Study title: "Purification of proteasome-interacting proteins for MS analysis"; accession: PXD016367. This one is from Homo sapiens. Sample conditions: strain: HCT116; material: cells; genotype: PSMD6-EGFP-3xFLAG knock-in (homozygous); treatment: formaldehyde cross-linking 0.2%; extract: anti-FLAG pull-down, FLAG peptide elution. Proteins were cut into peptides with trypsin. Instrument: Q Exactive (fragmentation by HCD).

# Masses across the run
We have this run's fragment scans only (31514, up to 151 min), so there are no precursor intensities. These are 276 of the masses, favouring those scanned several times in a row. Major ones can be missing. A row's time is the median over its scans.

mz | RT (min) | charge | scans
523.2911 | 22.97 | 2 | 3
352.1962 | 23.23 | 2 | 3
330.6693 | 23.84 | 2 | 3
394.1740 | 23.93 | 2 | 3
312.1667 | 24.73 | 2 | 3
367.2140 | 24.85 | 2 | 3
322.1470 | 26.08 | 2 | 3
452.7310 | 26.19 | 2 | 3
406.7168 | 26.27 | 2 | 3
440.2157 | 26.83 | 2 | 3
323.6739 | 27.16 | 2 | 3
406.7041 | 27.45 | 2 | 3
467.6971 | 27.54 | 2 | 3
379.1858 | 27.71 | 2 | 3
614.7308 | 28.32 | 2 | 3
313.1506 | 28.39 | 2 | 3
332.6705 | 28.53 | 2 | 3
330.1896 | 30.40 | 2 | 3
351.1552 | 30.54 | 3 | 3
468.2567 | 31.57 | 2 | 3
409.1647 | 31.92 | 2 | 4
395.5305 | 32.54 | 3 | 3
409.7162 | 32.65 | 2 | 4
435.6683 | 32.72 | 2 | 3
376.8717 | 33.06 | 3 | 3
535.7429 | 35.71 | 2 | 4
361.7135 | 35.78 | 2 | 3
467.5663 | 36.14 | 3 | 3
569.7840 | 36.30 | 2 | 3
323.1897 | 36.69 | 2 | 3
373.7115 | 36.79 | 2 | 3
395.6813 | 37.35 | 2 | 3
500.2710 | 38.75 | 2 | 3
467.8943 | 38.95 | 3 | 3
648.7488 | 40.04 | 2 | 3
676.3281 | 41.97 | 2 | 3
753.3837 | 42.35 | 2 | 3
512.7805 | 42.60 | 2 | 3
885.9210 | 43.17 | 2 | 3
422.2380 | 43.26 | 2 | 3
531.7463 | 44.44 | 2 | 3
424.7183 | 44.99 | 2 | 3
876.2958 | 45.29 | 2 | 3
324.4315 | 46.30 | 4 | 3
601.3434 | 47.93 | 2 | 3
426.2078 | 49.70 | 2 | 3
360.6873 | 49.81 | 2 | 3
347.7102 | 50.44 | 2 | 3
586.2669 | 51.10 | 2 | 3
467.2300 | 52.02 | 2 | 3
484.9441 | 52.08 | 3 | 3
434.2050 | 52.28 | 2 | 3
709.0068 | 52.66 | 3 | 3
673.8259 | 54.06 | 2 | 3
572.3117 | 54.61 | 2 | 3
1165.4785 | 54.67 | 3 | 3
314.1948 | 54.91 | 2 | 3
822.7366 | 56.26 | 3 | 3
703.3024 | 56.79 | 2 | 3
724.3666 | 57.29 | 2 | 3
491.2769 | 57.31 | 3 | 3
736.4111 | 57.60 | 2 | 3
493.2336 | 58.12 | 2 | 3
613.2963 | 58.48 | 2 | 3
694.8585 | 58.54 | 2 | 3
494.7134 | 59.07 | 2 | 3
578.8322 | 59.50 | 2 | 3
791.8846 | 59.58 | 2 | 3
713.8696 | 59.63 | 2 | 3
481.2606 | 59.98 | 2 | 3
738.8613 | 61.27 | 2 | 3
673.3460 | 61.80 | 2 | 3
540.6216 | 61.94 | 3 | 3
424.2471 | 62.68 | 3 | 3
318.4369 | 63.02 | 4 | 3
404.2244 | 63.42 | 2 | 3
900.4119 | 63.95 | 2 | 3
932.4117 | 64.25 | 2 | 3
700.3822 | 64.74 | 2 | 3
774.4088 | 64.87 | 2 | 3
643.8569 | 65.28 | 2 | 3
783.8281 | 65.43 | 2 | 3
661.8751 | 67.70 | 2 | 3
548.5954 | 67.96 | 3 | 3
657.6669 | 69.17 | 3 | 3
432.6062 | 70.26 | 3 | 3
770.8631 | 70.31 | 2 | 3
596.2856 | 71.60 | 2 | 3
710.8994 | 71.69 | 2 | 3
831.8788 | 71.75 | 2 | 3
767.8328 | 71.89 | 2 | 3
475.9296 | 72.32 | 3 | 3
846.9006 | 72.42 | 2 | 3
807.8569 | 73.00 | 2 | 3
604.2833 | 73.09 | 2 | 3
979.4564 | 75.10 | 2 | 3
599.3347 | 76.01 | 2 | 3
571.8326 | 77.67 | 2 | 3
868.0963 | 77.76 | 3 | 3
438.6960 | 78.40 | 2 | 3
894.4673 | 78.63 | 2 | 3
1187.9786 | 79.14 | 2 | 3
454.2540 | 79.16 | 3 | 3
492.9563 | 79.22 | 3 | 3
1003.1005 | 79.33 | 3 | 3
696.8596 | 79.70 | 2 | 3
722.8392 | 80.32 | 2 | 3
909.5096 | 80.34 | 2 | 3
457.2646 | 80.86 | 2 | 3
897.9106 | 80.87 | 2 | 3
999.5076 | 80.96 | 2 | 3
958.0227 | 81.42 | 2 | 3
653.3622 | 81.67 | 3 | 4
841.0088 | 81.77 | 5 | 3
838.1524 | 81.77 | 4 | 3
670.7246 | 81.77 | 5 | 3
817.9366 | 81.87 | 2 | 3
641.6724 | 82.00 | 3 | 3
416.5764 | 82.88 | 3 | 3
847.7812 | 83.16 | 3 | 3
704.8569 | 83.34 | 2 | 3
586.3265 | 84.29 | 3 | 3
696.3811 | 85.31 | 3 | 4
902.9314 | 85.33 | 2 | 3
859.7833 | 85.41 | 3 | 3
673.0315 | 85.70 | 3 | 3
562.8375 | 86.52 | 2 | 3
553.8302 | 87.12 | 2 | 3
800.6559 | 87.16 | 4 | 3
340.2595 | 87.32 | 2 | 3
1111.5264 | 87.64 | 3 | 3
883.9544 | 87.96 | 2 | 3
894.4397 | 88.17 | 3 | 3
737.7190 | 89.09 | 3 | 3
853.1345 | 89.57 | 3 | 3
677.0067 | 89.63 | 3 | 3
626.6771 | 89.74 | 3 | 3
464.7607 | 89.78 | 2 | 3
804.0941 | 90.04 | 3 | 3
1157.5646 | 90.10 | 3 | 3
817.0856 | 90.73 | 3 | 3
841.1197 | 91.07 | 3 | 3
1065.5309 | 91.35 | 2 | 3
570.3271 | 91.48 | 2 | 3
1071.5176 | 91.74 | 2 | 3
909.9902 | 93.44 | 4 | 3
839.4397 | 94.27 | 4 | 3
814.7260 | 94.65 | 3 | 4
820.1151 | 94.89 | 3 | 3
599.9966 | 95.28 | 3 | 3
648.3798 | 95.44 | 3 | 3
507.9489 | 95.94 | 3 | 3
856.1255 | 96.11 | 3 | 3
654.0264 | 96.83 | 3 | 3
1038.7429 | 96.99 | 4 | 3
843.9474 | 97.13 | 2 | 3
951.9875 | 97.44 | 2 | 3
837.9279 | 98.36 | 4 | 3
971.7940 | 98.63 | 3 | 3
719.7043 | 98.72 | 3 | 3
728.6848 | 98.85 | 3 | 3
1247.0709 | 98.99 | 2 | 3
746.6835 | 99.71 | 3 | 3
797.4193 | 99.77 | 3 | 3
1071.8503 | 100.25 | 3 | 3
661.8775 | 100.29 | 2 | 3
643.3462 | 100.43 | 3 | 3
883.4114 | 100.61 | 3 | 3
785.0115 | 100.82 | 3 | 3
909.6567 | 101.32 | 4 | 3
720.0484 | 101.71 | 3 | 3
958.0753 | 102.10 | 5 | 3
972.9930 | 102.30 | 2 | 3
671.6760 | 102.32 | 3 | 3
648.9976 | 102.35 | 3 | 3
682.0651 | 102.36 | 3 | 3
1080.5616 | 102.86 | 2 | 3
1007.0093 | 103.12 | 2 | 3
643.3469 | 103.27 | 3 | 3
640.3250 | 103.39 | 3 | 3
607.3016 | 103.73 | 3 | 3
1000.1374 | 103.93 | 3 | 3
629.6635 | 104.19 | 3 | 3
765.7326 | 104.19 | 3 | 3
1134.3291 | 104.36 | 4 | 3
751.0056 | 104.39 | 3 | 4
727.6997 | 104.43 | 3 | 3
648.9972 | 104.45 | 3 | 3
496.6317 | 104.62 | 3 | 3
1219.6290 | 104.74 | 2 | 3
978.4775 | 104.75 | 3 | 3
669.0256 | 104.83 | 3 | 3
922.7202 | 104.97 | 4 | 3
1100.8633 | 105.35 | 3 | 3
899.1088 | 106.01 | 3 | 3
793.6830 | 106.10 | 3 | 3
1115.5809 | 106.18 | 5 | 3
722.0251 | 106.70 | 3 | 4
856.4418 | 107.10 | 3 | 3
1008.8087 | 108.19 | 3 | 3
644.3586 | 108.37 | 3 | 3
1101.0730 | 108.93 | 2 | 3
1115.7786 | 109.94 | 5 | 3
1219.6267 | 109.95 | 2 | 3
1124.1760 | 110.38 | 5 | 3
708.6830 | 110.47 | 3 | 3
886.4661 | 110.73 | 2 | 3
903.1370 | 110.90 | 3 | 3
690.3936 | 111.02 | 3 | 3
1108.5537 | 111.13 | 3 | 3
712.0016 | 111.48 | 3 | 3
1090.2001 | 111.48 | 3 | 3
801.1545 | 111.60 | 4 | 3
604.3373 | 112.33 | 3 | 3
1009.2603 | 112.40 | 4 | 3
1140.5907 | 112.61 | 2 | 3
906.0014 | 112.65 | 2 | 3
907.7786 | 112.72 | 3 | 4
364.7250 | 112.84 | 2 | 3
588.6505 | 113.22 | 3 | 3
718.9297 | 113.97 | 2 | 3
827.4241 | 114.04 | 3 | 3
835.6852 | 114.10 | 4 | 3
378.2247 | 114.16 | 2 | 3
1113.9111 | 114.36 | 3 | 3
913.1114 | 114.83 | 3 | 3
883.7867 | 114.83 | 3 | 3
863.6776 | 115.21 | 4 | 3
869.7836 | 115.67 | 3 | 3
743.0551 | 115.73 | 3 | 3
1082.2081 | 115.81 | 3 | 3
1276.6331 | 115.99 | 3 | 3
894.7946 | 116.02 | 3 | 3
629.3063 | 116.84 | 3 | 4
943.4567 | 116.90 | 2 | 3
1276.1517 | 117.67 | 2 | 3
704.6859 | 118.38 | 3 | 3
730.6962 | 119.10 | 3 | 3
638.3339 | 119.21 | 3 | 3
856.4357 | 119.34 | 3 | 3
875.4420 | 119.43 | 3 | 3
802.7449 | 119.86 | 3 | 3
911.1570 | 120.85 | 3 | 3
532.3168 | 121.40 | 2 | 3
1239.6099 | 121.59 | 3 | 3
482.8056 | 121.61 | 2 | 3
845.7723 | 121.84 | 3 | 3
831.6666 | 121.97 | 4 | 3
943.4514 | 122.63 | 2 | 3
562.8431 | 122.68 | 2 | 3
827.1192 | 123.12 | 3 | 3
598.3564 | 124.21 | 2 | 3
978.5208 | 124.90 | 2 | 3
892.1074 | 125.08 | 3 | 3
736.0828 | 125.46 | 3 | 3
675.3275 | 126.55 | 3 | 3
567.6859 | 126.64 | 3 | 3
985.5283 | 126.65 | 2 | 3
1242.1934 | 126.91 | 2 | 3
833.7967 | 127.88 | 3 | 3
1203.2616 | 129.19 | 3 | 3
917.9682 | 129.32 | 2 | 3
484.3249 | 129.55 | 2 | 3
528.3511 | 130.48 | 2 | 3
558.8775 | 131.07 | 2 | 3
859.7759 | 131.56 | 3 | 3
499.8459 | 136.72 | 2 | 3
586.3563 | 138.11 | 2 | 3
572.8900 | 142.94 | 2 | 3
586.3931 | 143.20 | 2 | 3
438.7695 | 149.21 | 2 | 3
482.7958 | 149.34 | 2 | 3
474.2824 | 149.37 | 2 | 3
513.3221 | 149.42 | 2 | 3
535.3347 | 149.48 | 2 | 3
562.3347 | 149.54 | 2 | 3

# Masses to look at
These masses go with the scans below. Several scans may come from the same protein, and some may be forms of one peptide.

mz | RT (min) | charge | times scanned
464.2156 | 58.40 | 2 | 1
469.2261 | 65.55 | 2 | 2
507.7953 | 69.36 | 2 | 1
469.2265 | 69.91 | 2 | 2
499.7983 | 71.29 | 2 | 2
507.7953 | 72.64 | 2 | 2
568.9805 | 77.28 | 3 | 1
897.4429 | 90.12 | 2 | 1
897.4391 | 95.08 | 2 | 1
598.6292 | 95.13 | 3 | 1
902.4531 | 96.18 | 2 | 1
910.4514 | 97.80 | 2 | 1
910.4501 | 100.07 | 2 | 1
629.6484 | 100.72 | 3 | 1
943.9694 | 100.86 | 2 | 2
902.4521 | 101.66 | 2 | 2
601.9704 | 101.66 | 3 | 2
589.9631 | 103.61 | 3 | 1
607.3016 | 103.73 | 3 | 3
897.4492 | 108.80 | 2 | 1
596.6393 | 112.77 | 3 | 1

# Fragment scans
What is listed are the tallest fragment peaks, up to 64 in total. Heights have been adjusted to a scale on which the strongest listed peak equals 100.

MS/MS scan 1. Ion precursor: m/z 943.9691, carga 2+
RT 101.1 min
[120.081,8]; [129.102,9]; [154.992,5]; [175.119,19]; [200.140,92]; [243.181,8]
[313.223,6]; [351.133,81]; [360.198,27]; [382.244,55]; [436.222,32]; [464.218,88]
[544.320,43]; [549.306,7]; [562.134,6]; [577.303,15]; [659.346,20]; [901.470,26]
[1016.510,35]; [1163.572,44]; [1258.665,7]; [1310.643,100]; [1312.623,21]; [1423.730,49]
Best hit: KAC(+47.98)LIFFDEIDAIGGAR
How sure: leaning, 80%
Source protein: 26S proteasome regulatory subunit 7 (PSMC2, P35998), if the peptide is right
What each peak is:
120.081	Imm-F
175.119	y_1
200.140	b_2
351.133	b_3
360.198	y_4
436.222	a_4
464.218	b_4
544.320	y_6
549.306	a_5
577.303	b_5
659.346	y_7
901.470	y_9
1016.510	y_10
1163.572	y_11
1310.643	y_12
1423.730	y_13

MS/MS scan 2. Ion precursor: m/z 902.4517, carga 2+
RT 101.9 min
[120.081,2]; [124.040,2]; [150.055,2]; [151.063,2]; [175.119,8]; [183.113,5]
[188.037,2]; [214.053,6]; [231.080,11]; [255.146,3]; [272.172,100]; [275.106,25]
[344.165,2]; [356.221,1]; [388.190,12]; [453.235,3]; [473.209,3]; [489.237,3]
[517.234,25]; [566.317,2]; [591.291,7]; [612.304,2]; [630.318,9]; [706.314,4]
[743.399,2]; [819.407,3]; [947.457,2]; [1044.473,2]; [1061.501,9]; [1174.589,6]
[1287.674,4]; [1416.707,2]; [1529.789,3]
Best hit: (+42.01)-TMLELINQLDGFDPR
How sure: fairly confident, 85%
Source protein: 26S proteasome regulatory subunit 7 (PSMC2, P35998)
What each peak is:
120.081	Imm-F
175.119	y_1
255.146	y_2-NH3
272.172	y_2
275.106	b_2
356.221	internal LEL
388.190	b_3
489.237	a_4
517.234	b_4
591.291	y_5
612.304	b_5-H2O
630.318	b_5
706.314	y_6
743.399	b_6
819.407	y_7
947.457	y_8
1044.473	y_9-NH3
1061.501	y_9
1174.589	y_10
1287.674	y_11
1416.707	y_12
1529.789	y_13

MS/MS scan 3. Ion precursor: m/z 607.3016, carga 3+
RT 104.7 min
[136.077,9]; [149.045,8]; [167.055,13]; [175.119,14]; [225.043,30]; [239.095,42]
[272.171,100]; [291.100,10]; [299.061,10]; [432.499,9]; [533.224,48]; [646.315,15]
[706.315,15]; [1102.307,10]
Best hit: (+42.01)-TM(+15.99)LELINQLDGFDPR
How sure: tentative, 40%
Source protein: 26S proteasome regulatory subunit 7 (PSMC2, P35998), if the peptide is right
What each peak is:
175.119	y_1
272.171	y_2
291.100	b_2
533.224	b_4
646.315	b_5
706.315	y_6

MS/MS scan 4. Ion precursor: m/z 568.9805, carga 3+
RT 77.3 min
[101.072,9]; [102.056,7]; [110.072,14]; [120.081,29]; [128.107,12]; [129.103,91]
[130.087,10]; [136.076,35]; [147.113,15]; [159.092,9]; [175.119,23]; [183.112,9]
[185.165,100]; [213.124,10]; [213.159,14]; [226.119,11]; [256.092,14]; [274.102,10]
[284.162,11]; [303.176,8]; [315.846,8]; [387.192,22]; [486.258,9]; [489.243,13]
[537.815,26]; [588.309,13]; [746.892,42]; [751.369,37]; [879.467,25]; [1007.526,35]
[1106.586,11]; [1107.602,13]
Best hit: VIGSELVQKYVGEGAR
How sure: confident, 99%
Source protein: 26S proteasome regulatory subunit 7 (PSMC2, P35998)
What each peak is:
101.072	Imm-Q
102.056	Imm-E
136.076	Imm-Y
175.119	y_1
185.165	a_2
213.159	b_2
256.092	internal GSE-H2O
274.102	internal GSE
303.176	y_3
486.258	b_5
489.243	y_5
588.309	y_6
746.892	y_14^2
751.369	y_7
879.467	y_8
1007.526	y_9
1106.586	y_10

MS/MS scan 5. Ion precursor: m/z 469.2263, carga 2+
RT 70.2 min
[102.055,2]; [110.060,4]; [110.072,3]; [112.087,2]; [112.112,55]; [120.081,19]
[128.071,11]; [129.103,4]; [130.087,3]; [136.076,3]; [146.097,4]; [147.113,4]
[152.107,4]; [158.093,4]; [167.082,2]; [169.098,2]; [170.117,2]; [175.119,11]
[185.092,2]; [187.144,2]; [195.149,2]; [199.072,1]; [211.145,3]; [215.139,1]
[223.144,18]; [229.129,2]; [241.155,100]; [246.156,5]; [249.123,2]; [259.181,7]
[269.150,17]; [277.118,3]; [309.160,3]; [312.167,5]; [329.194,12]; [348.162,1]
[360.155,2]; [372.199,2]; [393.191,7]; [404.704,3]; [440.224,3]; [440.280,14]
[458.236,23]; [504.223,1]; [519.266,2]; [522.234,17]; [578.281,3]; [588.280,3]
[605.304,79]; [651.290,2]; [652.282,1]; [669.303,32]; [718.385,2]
Best hit: (+26.02)-ELFEM(+15.99)AR
How sure: leaning, 80%
Source protein: 26S proteasome regulatory subunit 7 (PSMC2, P35998), if the peptide is right
What each peak is:
102.055	Imm-E
112.087	Imm-R-NH3
120.081	Imm-F
128.071	a_1
158.093	y_1-NH3
175.119	y_1
229.129	y_2-NH3
241.155	a_2
246.156	y_2
249.123	internal FE-CO
269.150	b_2
277.118	internal FE
329.194	y_3-CH4SO
393.191	y_3
458.236	y_4-CH4SO
504.223	y_4-H2O
522.234	y_4
605.304	y_5-CH4SO
651.290	y_5-H2O
652.282	y_5-NH3
669.303	y_5
718.385	y_6-CH4SO

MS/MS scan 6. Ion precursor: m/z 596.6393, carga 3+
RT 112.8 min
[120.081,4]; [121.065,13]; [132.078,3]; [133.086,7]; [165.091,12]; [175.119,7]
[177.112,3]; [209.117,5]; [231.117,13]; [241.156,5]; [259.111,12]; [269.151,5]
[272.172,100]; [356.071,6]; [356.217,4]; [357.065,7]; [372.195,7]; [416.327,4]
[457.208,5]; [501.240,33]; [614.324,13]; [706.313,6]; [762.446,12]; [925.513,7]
Relative to scan 2, this peptide measures about 15.99 Da lighter. Shared peaks include scan 2's y_1, y_2 and y_6. Shifted by that mass: that scan's b_2 to 259.111, b_3 to 372.195, b_4 to 501.240, b_5 to 614.324.
Best hit: (+26.02)-TMLELINQLDGFDPR
How sure: fairly confident, 85%
Source protein: 26S proteasome regulatory subunit 7 (PSMC2, P35998)
What each peak is:
120.081	Imm-F
175.119	y_1
231.117	a_2
259.111	b_2
272.172	y_2
356.217	internal LEL
372.195	b_3
501.240	b_4
614.324	b_5
706.313	y_6

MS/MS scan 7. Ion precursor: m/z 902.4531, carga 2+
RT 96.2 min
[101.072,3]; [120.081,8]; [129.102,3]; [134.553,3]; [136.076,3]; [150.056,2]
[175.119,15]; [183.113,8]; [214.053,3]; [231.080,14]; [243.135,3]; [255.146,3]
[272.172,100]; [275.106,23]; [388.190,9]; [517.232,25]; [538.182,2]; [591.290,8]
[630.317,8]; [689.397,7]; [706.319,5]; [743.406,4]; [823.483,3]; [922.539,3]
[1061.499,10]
Same precursor as scan 2, but 6 min earlier. The peaks in common include that scan's b_4, b_5, b_6, y_1, y_2, y_5, y_6 and y_9.
Best hit: (+42.01)-TMLELINQLDGFDPR
How sure: fairly confident, 90%
Source protein: 26S proteasome regulatory subunit 7 (PSMC2, P35998)
What each peak is:
101.072	Imm-Q
120.081	Imm-F
175.119	y_1
243.135	internal LE
255.146	y_2-NH3
272.172	y_2
275.106	b_2
388.190	b_3
517.232	b_4
591.290	y_5
630.317	b_5
706.319	y_6
743.406	b_6
1061.499	y_9

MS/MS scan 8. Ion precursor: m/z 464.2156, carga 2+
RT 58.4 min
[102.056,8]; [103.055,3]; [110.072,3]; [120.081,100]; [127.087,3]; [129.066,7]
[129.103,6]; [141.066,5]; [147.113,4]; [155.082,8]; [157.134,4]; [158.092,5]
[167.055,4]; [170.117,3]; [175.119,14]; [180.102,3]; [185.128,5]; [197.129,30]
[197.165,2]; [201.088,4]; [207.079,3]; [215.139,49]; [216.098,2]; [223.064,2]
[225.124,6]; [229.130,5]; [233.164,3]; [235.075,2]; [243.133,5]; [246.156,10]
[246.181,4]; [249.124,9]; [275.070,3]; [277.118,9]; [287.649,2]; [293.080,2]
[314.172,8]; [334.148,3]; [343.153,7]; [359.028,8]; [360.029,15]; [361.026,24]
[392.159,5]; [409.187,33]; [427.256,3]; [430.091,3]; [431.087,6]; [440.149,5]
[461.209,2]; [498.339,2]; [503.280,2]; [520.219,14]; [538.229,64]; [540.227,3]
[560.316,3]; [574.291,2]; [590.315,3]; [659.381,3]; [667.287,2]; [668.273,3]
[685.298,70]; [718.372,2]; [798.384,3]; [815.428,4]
Best hit: ELFEM(+31.99)AR
How sure: fairly confident, 90%
Source protein: 26S proteasome regulatory subunit 7 (PSMC2, P35998)
What each peak is:
102.056	a_1
120.081	Imm-F
158.092	y_1-NH3
175.119	y_1
207.079	internal M(+31.99)A-CO
215.139	a_2
225.124	b_2-H2O
229.130	y_2-NH3
235.075	internal M(+31.99)A
243.133	b_2
246.156	y_2
249.124	internal FE-CO
275.070	internal EM(+31.99)-H2O
277.118	internal FE
293.080	internal EM(+31.99)
334.148	y_5-H2O^2
343.153	y_5^2
392.159	y_3-NH3
409.187	y_3
440.149	internal FEM(+31.99)
520.219	y_4-H2O
538.229	y_4
667.287	y_5-H2O
668.273	y_5-NH3
685.298	y_5
798.384	y_6

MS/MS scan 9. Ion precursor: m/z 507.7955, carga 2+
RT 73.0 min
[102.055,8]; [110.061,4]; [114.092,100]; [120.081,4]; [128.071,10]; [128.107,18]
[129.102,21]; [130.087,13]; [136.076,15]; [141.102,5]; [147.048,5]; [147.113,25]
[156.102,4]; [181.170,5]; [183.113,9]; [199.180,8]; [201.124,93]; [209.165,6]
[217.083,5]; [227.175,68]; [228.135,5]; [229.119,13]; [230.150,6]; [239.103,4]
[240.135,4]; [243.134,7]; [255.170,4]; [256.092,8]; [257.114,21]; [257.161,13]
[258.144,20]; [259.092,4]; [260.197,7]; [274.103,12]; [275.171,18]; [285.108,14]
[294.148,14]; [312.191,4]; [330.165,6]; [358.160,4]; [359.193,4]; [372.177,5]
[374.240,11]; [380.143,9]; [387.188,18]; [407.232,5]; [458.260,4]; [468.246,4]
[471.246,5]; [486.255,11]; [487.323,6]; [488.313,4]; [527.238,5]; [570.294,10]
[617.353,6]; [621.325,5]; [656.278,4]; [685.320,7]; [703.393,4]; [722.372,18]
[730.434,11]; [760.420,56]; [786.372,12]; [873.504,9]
Best hit: (+42.01)-VIGSELVQK
How sure: fairly confident, 85%
Source protein: 26S proteasome regulatory subunit 7 (PSMC2, P35998)
What each peak is:
102.055	Imm-E
114.092	a_1
129.102	y_1-H2O
130.087	y_1-NH3
147.113	y_1
227.175	a_2
255.170	b_2
256.092	internal GSE-H2O
257.161	y_2-H2O
258.144	y_2-NH3
274.103	internal GSE
275.171	y_2
312.191	b_3
330.165	internal SEL
374.240	y_3
387.188	internal IGSE
487.323	y_4
703.393	y_6
760.420	y_7
873.504	y_8

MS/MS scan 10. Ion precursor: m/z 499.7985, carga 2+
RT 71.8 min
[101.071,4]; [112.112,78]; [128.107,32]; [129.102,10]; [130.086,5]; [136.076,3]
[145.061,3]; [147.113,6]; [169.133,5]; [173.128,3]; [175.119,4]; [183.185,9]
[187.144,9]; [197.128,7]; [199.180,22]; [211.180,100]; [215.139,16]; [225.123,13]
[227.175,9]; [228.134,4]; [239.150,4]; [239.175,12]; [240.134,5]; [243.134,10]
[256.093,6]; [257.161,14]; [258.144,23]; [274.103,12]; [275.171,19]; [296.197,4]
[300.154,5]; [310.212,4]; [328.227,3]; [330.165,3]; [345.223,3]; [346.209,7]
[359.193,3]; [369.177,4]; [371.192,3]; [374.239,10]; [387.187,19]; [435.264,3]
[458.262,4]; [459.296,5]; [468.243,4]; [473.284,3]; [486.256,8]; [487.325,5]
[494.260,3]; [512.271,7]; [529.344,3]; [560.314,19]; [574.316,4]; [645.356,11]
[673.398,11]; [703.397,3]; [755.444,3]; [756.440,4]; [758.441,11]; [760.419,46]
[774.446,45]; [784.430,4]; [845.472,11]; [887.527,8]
Relative to scan 9, the neutral mass is about 15.99 Da lighter. Shared peaks include scan 9's y_1, y_2, y_3, y_4, y_6 and y_7. Shifted by that mass: that scan's b_2 to 239.175, b_3 to 296.197.
Best hit: (+26.02)-VIGSELVQK
How sure: fairly confident, 85%
Source protein: 26S proteasome regulatory subunit 7 (PSMC2, P35998)
What each peak is:
101.071	Imm-Q
129.102	y_1-H2O
130.086	y_1-NH3
147.113	y_1
211.180	a_2
239.175	b_2
256.093	internal GSE-H2O
257.161	y_2-H2O
258.144	y_2-NH3
274.103	internal GSE
275.171	y_2
296.197	b_3
330.165	internal SEL
374.239	y_3
387.187	internal IGSE
487.325	y_4
494.260	b_5-H2O
512.271	b_5
703.397	y_6
760.419	y_7

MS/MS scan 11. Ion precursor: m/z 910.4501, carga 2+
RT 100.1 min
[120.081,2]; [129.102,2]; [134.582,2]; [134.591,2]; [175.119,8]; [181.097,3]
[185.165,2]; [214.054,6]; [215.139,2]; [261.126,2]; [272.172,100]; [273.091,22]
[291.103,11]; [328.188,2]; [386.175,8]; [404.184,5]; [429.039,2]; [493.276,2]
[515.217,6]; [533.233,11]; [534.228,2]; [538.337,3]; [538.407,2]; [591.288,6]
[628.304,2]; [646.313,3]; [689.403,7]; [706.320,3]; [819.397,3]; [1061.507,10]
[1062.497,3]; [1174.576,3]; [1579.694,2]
Relative to scan 7, the neutral mass is about 15.99 Da heavier. Recurring here: that scan's y_1, y_2, y_5, y_6 and y_9. Shifted by that mass: that scan's b_2 to 291.103, b_3 to 404.184, b_4 to 533.233, b_5 to 646.313.
Best hit: (+42.01)-TM(+15.99)LELINQLDGFDPR
How sure: fairly confident, 90%
Source protein: 26S proteasome regulatory subunit 7 (PSMC2, P35998)
What each peak is:
120.081	Imm-F
175.119	y_1
261.126	internal M(+15.99)L
272.172	y_2
273.091	b_2-H2O
291.103	b_2
386.175	b_3-H2O
404.184	b_3
515.217	b_4-H2O
533.233	b_4
591.288	y_5
628.304	b_5-H2O
646.313	b_5
706.320	y_6
819.397	y_7
1061.507	y_9
1174.576	y_10

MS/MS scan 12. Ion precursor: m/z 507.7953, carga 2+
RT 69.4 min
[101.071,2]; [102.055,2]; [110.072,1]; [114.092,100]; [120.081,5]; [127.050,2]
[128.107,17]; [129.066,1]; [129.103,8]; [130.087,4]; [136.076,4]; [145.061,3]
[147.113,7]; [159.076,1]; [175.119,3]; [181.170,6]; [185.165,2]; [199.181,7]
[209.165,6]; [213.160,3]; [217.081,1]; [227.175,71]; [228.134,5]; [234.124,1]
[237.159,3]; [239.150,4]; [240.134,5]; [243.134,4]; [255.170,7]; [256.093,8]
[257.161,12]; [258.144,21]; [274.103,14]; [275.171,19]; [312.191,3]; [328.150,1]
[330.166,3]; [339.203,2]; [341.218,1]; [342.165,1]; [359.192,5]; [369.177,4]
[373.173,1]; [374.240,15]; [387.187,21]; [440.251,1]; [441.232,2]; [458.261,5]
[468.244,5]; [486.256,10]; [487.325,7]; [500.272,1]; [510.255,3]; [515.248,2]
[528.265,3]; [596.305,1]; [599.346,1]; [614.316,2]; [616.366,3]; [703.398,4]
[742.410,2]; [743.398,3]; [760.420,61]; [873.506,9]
Same precursor as scan 9, but 4 min earlier. The peaks in common include scan 9's b_3, y_1, y_2, y_3, y_4, y_6, y_7 and y_8.
Best hit: (+42.01)-VIGSELVQK
How sure: fairly confident, 85%
Source protein: 26S proteasome regulatory subunit 7 (PSMC2, P35998)
What each peak is:
101.071	Imm-Q
102.055	Imm-E
114.092	a_1
127.050	internal GS-H2O
129.103	y_1-H2O
130.087	y_1-NH3
145.061	internal GS
147.113	y_1
185.165	internal LV-CO
213.160	internal LV
217.081	internal SE
227.175	a_2
228.134	internal VQ
237.159	b_2-H2O
243.134	internal EL
255.170	b_2
256.093	internal GSE-H2O
257.161	y_2-H2O
258.144	y_2-NH3
274.103	internal GSE
275.171	y_2
312.191	b_3
330.166	internal SEL
341.218	internal LVQ
374.240	y_3
387.187	internal IGSE
487.325	y_4
500.272	a_5
510.255	b_5-H2O
528.265	b_5
616.366	y_5
703.398	y_6
742.410	y_7-H2O
743.398	y_7-NH3
760.420	y_7
873.506	y_8

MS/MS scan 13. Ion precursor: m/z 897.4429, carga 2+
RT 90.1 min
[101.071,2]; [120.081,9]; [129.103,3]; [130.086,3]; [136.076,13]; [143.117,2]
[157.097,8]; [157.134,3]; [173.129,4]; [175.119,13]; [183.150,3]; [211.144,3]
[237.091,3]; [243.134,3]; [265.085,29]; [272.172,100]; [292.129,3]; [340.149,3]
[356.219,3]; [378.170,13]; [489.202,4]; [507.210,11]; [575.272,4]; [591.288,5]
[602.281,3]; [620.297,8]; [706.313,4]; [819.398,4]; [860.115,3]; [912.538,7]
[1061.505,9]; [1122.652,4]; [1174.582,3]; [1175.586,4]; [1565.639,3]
Relative to scan 6, the neutral mass is about 5.98 Da heavier. The peaks in common include that scan's y_1, y_2 and y_6. Moved by the same mass: scan 6's b_2 to 265.085, b_3 to 378.170, b_4 to 507.210, b_5 to 620.297.
Best hit: TM(+31.99)LELINQLDGFDPR
How sure: fairly confident, 85%
Source protein: 26S proteasome regulatory subunit 7 (PSMC2, P35998)
What each peak is:
101.071	Imm-Q
120.081	Imm-F
175.119	y_1
237.091	a_2
243.134	internal LE
265.085	b_2
272.172	y_2
356.219	internal LEL
378.170	b_3
489.202	b_4-H2O
507.210	b_4
591.288	y_5
602.281	b_5-H2O
620.297	b_5
706.313	y_6
819.398	y_7
1061.505	y_9
1174.582	y_10
1175.586	y_10+i

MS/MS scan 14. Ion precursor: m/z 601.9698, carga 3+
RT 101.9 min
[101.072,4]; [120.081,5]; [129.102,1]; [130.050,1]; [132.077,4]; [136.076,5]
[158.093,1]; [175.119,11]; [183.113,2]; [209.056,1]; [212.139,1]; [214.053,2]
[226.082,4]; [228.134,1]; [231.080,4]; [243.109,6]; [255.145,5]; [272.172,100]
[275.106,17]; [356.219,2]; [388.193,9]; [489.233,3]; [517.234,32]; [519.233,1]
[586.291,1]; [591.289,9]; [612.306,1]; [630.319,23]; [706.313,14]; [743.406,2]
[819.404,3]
Compared with scan 6, this peptide measures about 15.99 Da heavier. Recurring here: that scan's y_1, y_2 and y_6. Moved by the same mass: scan 6's b_2 to 275.106, b_3 to 388.193, b_4 to 517.234, b_5 to 630.319.
Best hit: (+26.02)-TM(+15.99)LELINQLDGFDPR
How sure: fairly confident, 90%
Source protein: 26S proteasome regulatory subunit 7 (PSMC2, P35998)
What each peak is:
101.072	Imm-Q
120.081	Imm-F
158.093	y_1-NH3
175.119	y_1
228.134	internal IN
243.109	internal NQ
255.145	y_2-NH3
272.172	y_2
275.106	b_2
356.219	internal LEL
388.193	b_3
517.234	b_4
591.289	y_5
612.306	b_5-H2O
630.319	b_5
706.313	y_6
743.406	b_6
819.404	y_7

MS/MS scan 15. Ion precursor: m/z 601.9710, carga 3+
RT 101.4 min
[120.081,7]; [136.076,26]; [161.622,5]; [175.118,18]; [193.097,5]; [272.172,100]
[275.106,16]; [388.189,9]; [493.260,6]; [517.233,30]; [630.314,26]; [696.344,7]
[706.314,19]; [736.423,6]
The same neutral mass as scan 7, at another charge, but 5 min later. The peaks in common include that scan's b_2, b_3, b_4, b_5, y_1, y_2 and y_6.
Best hit: (+42.01)-TMLELINQLDGFDPR
How sure: fairly confident, 85%
Source protein: 26S proteasome regulatory subunit 7 (PSMC2, P35998)
What each peak is:
120.081	Imm-F
175.118	y_1
272.172	y_2
275.106	b_2
388.189	b_3
517.233	b_4
630.314	b_5
706.314	y_6

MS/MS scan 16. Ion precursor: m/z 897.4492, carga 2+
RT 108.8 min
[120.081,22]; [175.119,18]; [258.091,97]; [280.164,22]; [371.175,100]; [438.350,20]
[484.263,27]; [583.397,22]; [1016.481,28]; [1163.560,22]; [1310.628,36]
Best hit: (+26.02)-AC(+57.02)LIFFDEIDAIGGAR
How sure: tentative, 40%
Source protein: 26S proteasome regulatory subunit 7 (PSMC2, P35998), if the peptide is right
What each peak is:
120.081	Imm-F
175.119	y_1
258.091	b_2
371.175	b_3
484.263	b_4
1016.481	y_10
1163.560	y_11
1310.628	y_12

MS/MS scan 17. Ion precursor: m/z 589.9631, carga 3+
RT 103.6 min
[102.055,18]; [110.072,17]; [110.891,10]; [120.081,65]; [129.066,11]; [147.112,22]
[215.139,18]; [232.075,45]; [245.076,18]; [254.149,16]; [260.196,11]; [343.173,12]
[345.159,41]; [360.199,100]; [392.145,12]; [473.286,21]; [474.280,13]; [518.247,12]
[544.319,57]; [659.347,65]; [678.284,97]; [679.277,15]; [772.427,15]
Best hit: AC(+57.02)LIFFDEIDAIGGAR
How sure: fairly confident, 90%
Source protein: 26S proteasome regulatory subunit 7 (PSMC2, P35998)
What each peak is:
102.055	Imm-E
120.081	Imm-F
129.066	internal GA
232.075	b_2
245.076	internal DE
343.173	y_4-NH3
345.159	b_3
360.199	y_4
392.145	internal FDE
473.286	y_5
544.319	y_6
659.347	y_7
772.427	y_8

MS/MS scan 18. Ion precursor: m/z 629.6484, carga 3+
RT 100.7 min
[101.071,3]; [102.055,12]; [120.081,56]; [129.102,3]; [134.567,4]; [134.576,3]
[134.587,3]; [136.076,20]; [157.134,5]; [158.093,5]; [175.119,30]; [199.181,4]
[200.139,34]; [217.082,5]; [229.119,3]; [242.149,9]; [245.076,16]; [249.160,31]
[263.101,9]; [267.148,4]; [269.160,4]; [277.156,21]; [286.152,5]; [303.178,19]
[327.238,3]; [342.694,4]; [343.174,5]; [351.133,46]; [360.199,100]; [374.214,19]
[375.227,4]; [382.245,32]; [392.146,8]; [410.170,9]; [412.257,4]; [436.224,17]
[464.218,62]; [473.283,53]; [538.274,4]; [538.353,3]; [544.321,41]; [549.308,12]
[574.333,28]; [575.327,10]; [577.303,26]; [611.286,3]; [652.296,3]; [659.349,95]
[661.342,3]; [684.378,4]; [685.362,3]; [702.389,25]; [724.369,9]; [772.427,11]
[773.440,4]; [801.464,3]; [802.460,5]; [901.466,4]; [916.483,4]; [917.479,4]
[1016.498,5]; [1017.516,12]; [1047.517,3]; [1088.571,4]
Against scan 17, the neutral mass is about 119.06 Da heavier. The peaks in common include that scan's y_4, y_5, y_6, y_7 and y_8. Shifted by that mass: scan 17's b_2 to 351.133 (b_3 here), b_3 to 464.218 (b_4 here).
Best hit: KAC(+47.98)LIFFDEIDAIGGAR
How sure: leaning, 80%
Source protein: 26S proteasome regulatory subunit 7 (PSMC2, P35998), if the peptide is right
What each peak is:
102.055	Imm-E
120.081	Imm-F
158.093	y_1-NH3
175.119	y_1
200.139	b_2
217.082	internal DE-CO
229.119	internal ID
242.149	internal AIG
245.076	internal DE
263.101	internal FD
286.152	y_3-NH3
303.178	y_3
343.174	y_4-NH3
351.133	b_3
360.199	y_4
392.146	internal FDE
410.170	internal FFD
436.224	b_7^2
464.218	b_4
473.283	y_5
544.321	y_6
549.308	a_5
577.303	b_5
659.349	y_7
724.369	b_6
772.427	y_8
901.466	y_9
1016.498	y_10

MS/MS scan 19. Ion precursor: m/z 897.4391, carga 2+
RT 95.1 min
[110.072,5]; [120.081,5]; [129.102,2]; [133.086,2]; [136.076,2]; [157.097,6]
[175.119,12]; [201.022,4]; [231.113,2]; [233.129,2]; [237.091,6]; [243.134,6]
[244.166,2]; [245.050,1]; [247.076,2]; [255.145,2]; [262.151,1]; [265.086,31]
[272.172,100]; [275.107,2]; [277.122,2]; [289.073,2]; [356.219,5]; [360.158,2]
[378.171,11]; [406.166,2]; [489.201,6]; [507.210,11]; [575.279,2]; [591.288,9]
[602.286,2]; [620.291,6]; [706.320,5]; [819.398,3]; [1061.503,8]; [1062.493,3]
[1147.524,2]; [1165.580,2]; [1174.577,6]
Same precursor as scan 13, but 5 min later. The peaks in common include scan 13's b_5, y_1, y_2, y_5, y_6, y_7, y_9 and y_10.
Best hit: TM(+31.99)LELINQLDGFDPR
How sure: fairly confident, 90%
Source protein: 26S proteasome regulatory subunit 7 (PSMC2, P35998)
What each peak is:
120.081	Imm-F
175.119	y_1
237.091	a_2
243.134	internal LE
247.076	b_2-H2O
255.145	y_2-NH3
265.086	b_2
272.172	y_2
277.122	internal M(+31.99)L
356.219	internal LEL
360.158	b_3-H2O
378.171	b_3
406.166	internal M(+31.99)LE
489.201	b_4-H2O
507.210	b_4
591.288	y_5
602.286	b_5-H2O
620.291	b_5
706.320	y_6
819.398	y_7
1061.503	y_9
1174.577	y_10

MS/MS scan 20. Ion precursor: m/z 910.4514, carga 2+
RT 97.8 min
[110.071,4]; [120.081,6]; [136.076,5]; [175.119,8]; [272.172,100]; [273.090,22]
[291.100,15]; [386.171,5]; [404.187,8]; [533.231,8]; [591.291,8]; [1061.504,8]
Same precursor as scan 11, but 2 min earlier. Recurring here: that scan's b_2, b_3, b_4, y_1, y_2, y_5 and y_9.
Best hit: (+42.01)-TM(+15.99)LELINQLDGFDPR
How sure: fairly confident, 90%
Source protein: 26S proteasome regulatory subunit 7 (PSMC2, P35998)
What each peak is:
120.081	Imm-F
175.119	y_1
272.172	y_2
273.090	b_2-H2O
291.100	b_2
404.187	b_3
533.231	b_4
591.291	y_5
1061.504	y_9

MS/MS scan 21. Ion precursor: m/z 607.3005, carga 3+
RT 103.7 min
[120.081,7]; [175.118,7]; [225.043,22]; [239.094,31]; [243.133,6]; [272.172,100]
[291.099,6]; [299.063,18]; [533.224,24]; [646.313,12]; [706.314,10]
Best hit: (+42.01)-TM(+15.99)LELINQLDGFDPR
How sure: tentative, 40%
Source protein: 26S proteasome regulatory subunit 7 (PSMC2, P35998), if the peptide is right
What each peak is:
120.081	Imm-F
175.118	y_1
243.133	internal LE
272.172	y_2
291.099	b_2
533.224	b_4
646.313	b_5
706.314	y_6

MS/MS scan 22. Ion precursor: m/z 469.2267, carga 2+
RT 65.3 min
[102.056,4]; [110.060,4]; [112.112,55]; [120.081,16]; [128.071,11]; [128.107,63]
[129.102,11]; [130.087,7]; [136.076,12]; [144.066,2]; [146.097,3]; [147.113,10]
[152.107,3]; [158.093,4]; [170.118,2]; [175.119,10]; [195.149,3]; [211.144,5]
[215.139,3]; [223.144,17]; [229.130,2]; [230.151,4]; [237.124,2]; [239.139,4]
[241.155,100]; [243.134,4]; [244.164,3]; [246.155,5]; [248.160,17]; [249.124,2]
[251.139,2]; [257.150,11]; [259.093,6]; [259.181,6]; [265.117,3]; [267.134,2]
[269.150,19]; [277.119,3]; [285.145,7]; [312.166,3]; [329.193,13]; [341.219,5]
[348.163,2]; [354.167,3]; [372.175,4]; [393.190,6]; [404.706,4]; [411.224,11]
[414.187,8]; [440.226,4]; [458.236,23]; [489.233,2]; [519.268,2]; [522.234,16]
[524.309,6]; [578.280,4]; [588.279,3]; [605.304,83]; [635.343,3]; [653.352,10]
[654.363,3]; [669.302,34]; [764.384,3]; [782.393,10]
Best hit: (+26.02)-ELFEM(+15.99)AR
How sure: fairly confident, 85%
Source protein: 26S proteasome regulatory subunit 7 (PSMC2, P35998)
What each peak is:
102.056	Imm-E
120.081	Imm-F
128.071	a_1
158.093	y_1-NH3
175.119	y_1
229.130	y_2-NH3
241.155	a_2
246.155	y_2
251.139	b_2-H2O
269.150	b_2
329.193	y_3-CH4SO
393.190	y_3
458.236	y_4-CH4SO
522.234	y_4
605.304	y_5-CH4SO
669.302	y_5
764.384	y_6-H2O
782.393	y_6

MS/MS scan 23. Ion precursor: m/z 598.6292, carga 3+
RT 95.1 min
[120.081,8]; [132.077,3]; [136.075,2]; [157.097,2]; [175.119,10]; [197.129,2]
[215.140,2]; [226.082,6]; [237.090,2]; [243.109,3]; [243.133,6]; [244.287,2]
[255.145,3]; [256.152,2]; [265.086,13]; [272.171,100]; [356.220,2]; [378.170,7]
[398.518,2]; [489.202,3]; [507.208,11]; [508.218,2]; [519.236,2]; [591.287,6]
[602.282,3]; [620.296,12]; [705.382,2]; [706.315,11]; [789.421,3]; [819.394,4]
Same neutral mass as scan 19, in a different charge state and at about the same time. Shared peaks include that scan's b_3, b_4, b_5, y_1, y_2, y_5, y_6 and y_7.
Best hit: TM(+31.99)LELINQLDGFDPR
How sure: fairly confident, 85%
Source protein: 26S proteasome regulatory subunit 7 (PSMC2, P35998)
What each peak is:
120.081	Imm-F
175.119	y_1
215.140	internal LE-CO
237.090	a_2
243.109	internal NQ
243.133	internal LE
255.145	y_2-NH3
265.086	b_2
272.171	y_2
356.220	internal LEL
378.170	b_3
489.202	b_4-H2O
507.208	b_4
591.287	y_5
602.282	b_5-H2O
620.296	b_5
706.315	y_6
819.394	y_7

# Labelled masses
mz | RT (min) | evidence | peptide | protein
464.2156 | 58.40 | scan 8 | ELFEM(+31.99)AR | PSMC2
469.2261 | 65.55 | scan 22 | (+26.02)-ELFEM(+15.99)AR | PSMC2
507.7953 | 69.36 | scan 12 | (+42.01)-VIGSELVQK | PSMC2
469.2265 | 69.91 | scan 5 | (+26.02)-ELFEM(+15.99)AR (uncertain) | PSMC2, if the peptide is right
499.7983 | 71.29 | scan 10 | (+26.02)-VIGSELVQK | PSMC2
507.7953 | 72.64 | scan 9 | (+42.01)-VIGSELVQK | PSMC2
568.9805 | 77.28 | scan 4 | VIGSELVQKYVGEGAR | PSMC2
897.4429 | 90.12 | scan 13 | TM(+31.99)LELINQLDGFDPR | PSMC2
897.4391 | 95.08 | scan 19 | TM(+31.99)LELINQLDGFDPR | PSMC2
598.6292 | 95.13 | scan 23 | TM(+31.99)LELINQLDGFDPR | PSMC2
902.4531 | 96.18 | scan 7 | (+42.01)-TMLELINQLDGFDPR | PSMC2
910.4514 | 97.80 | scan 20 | (+42.01)-TM(+15.99)LELINQLDGFDPR | PSMC2
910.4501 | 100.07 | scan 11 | (+42.01)-TM(+15.99)LELINQLDGFDPR | PSMC2
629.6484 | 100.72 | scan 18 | KAC(+47.98)LIFFDEIDAIGGAR (uncertain) | PSMC2, if the peptide is right
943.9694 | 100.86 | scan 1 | KAC(+47.98)LIFFDEIDAIGGAR (uncertain) | PSMC2, if the peptide is right
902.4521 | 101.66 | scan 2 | (+42.01)-TMLELINQLDGFDPR | PSMC2
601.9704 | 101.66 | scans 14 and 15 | (+26.02)-TM(+15.99)LELINQLDGFDPR | PSMC2
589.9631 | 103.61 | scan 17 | AC(+57.02)LIFFDEIDAIGGAR | PSMC2
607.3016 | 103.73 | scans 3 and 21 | (+42.01)-TM(+15.99)LELINQLDGFDPR (only a guess) | PSMC2, if the peptide is right
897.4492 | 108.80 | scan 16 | (+26.02)-AC(+57.02)LIFFDEIDAIGGAR (only a guess) | PSMC2, if the peptide is right
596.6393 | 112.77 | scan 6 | (+26.02)-TMLELINQLDGFDPR | PSMC2

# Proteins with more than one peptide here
- Scans 2, 4, 6, 7, 8, 9, 10, 11, 12, 13, 14, 15, 17, 19, 20, 22 and 23: 5 peptides of 26S proteasome regulatory subunit 7 (PSMC2, P35998). These scans cover residues 240-255, 259-265, 269-284 and 298-312 of its 433 residues. Scans 1, 3, 5, 16, 18 and 21 may belong here too.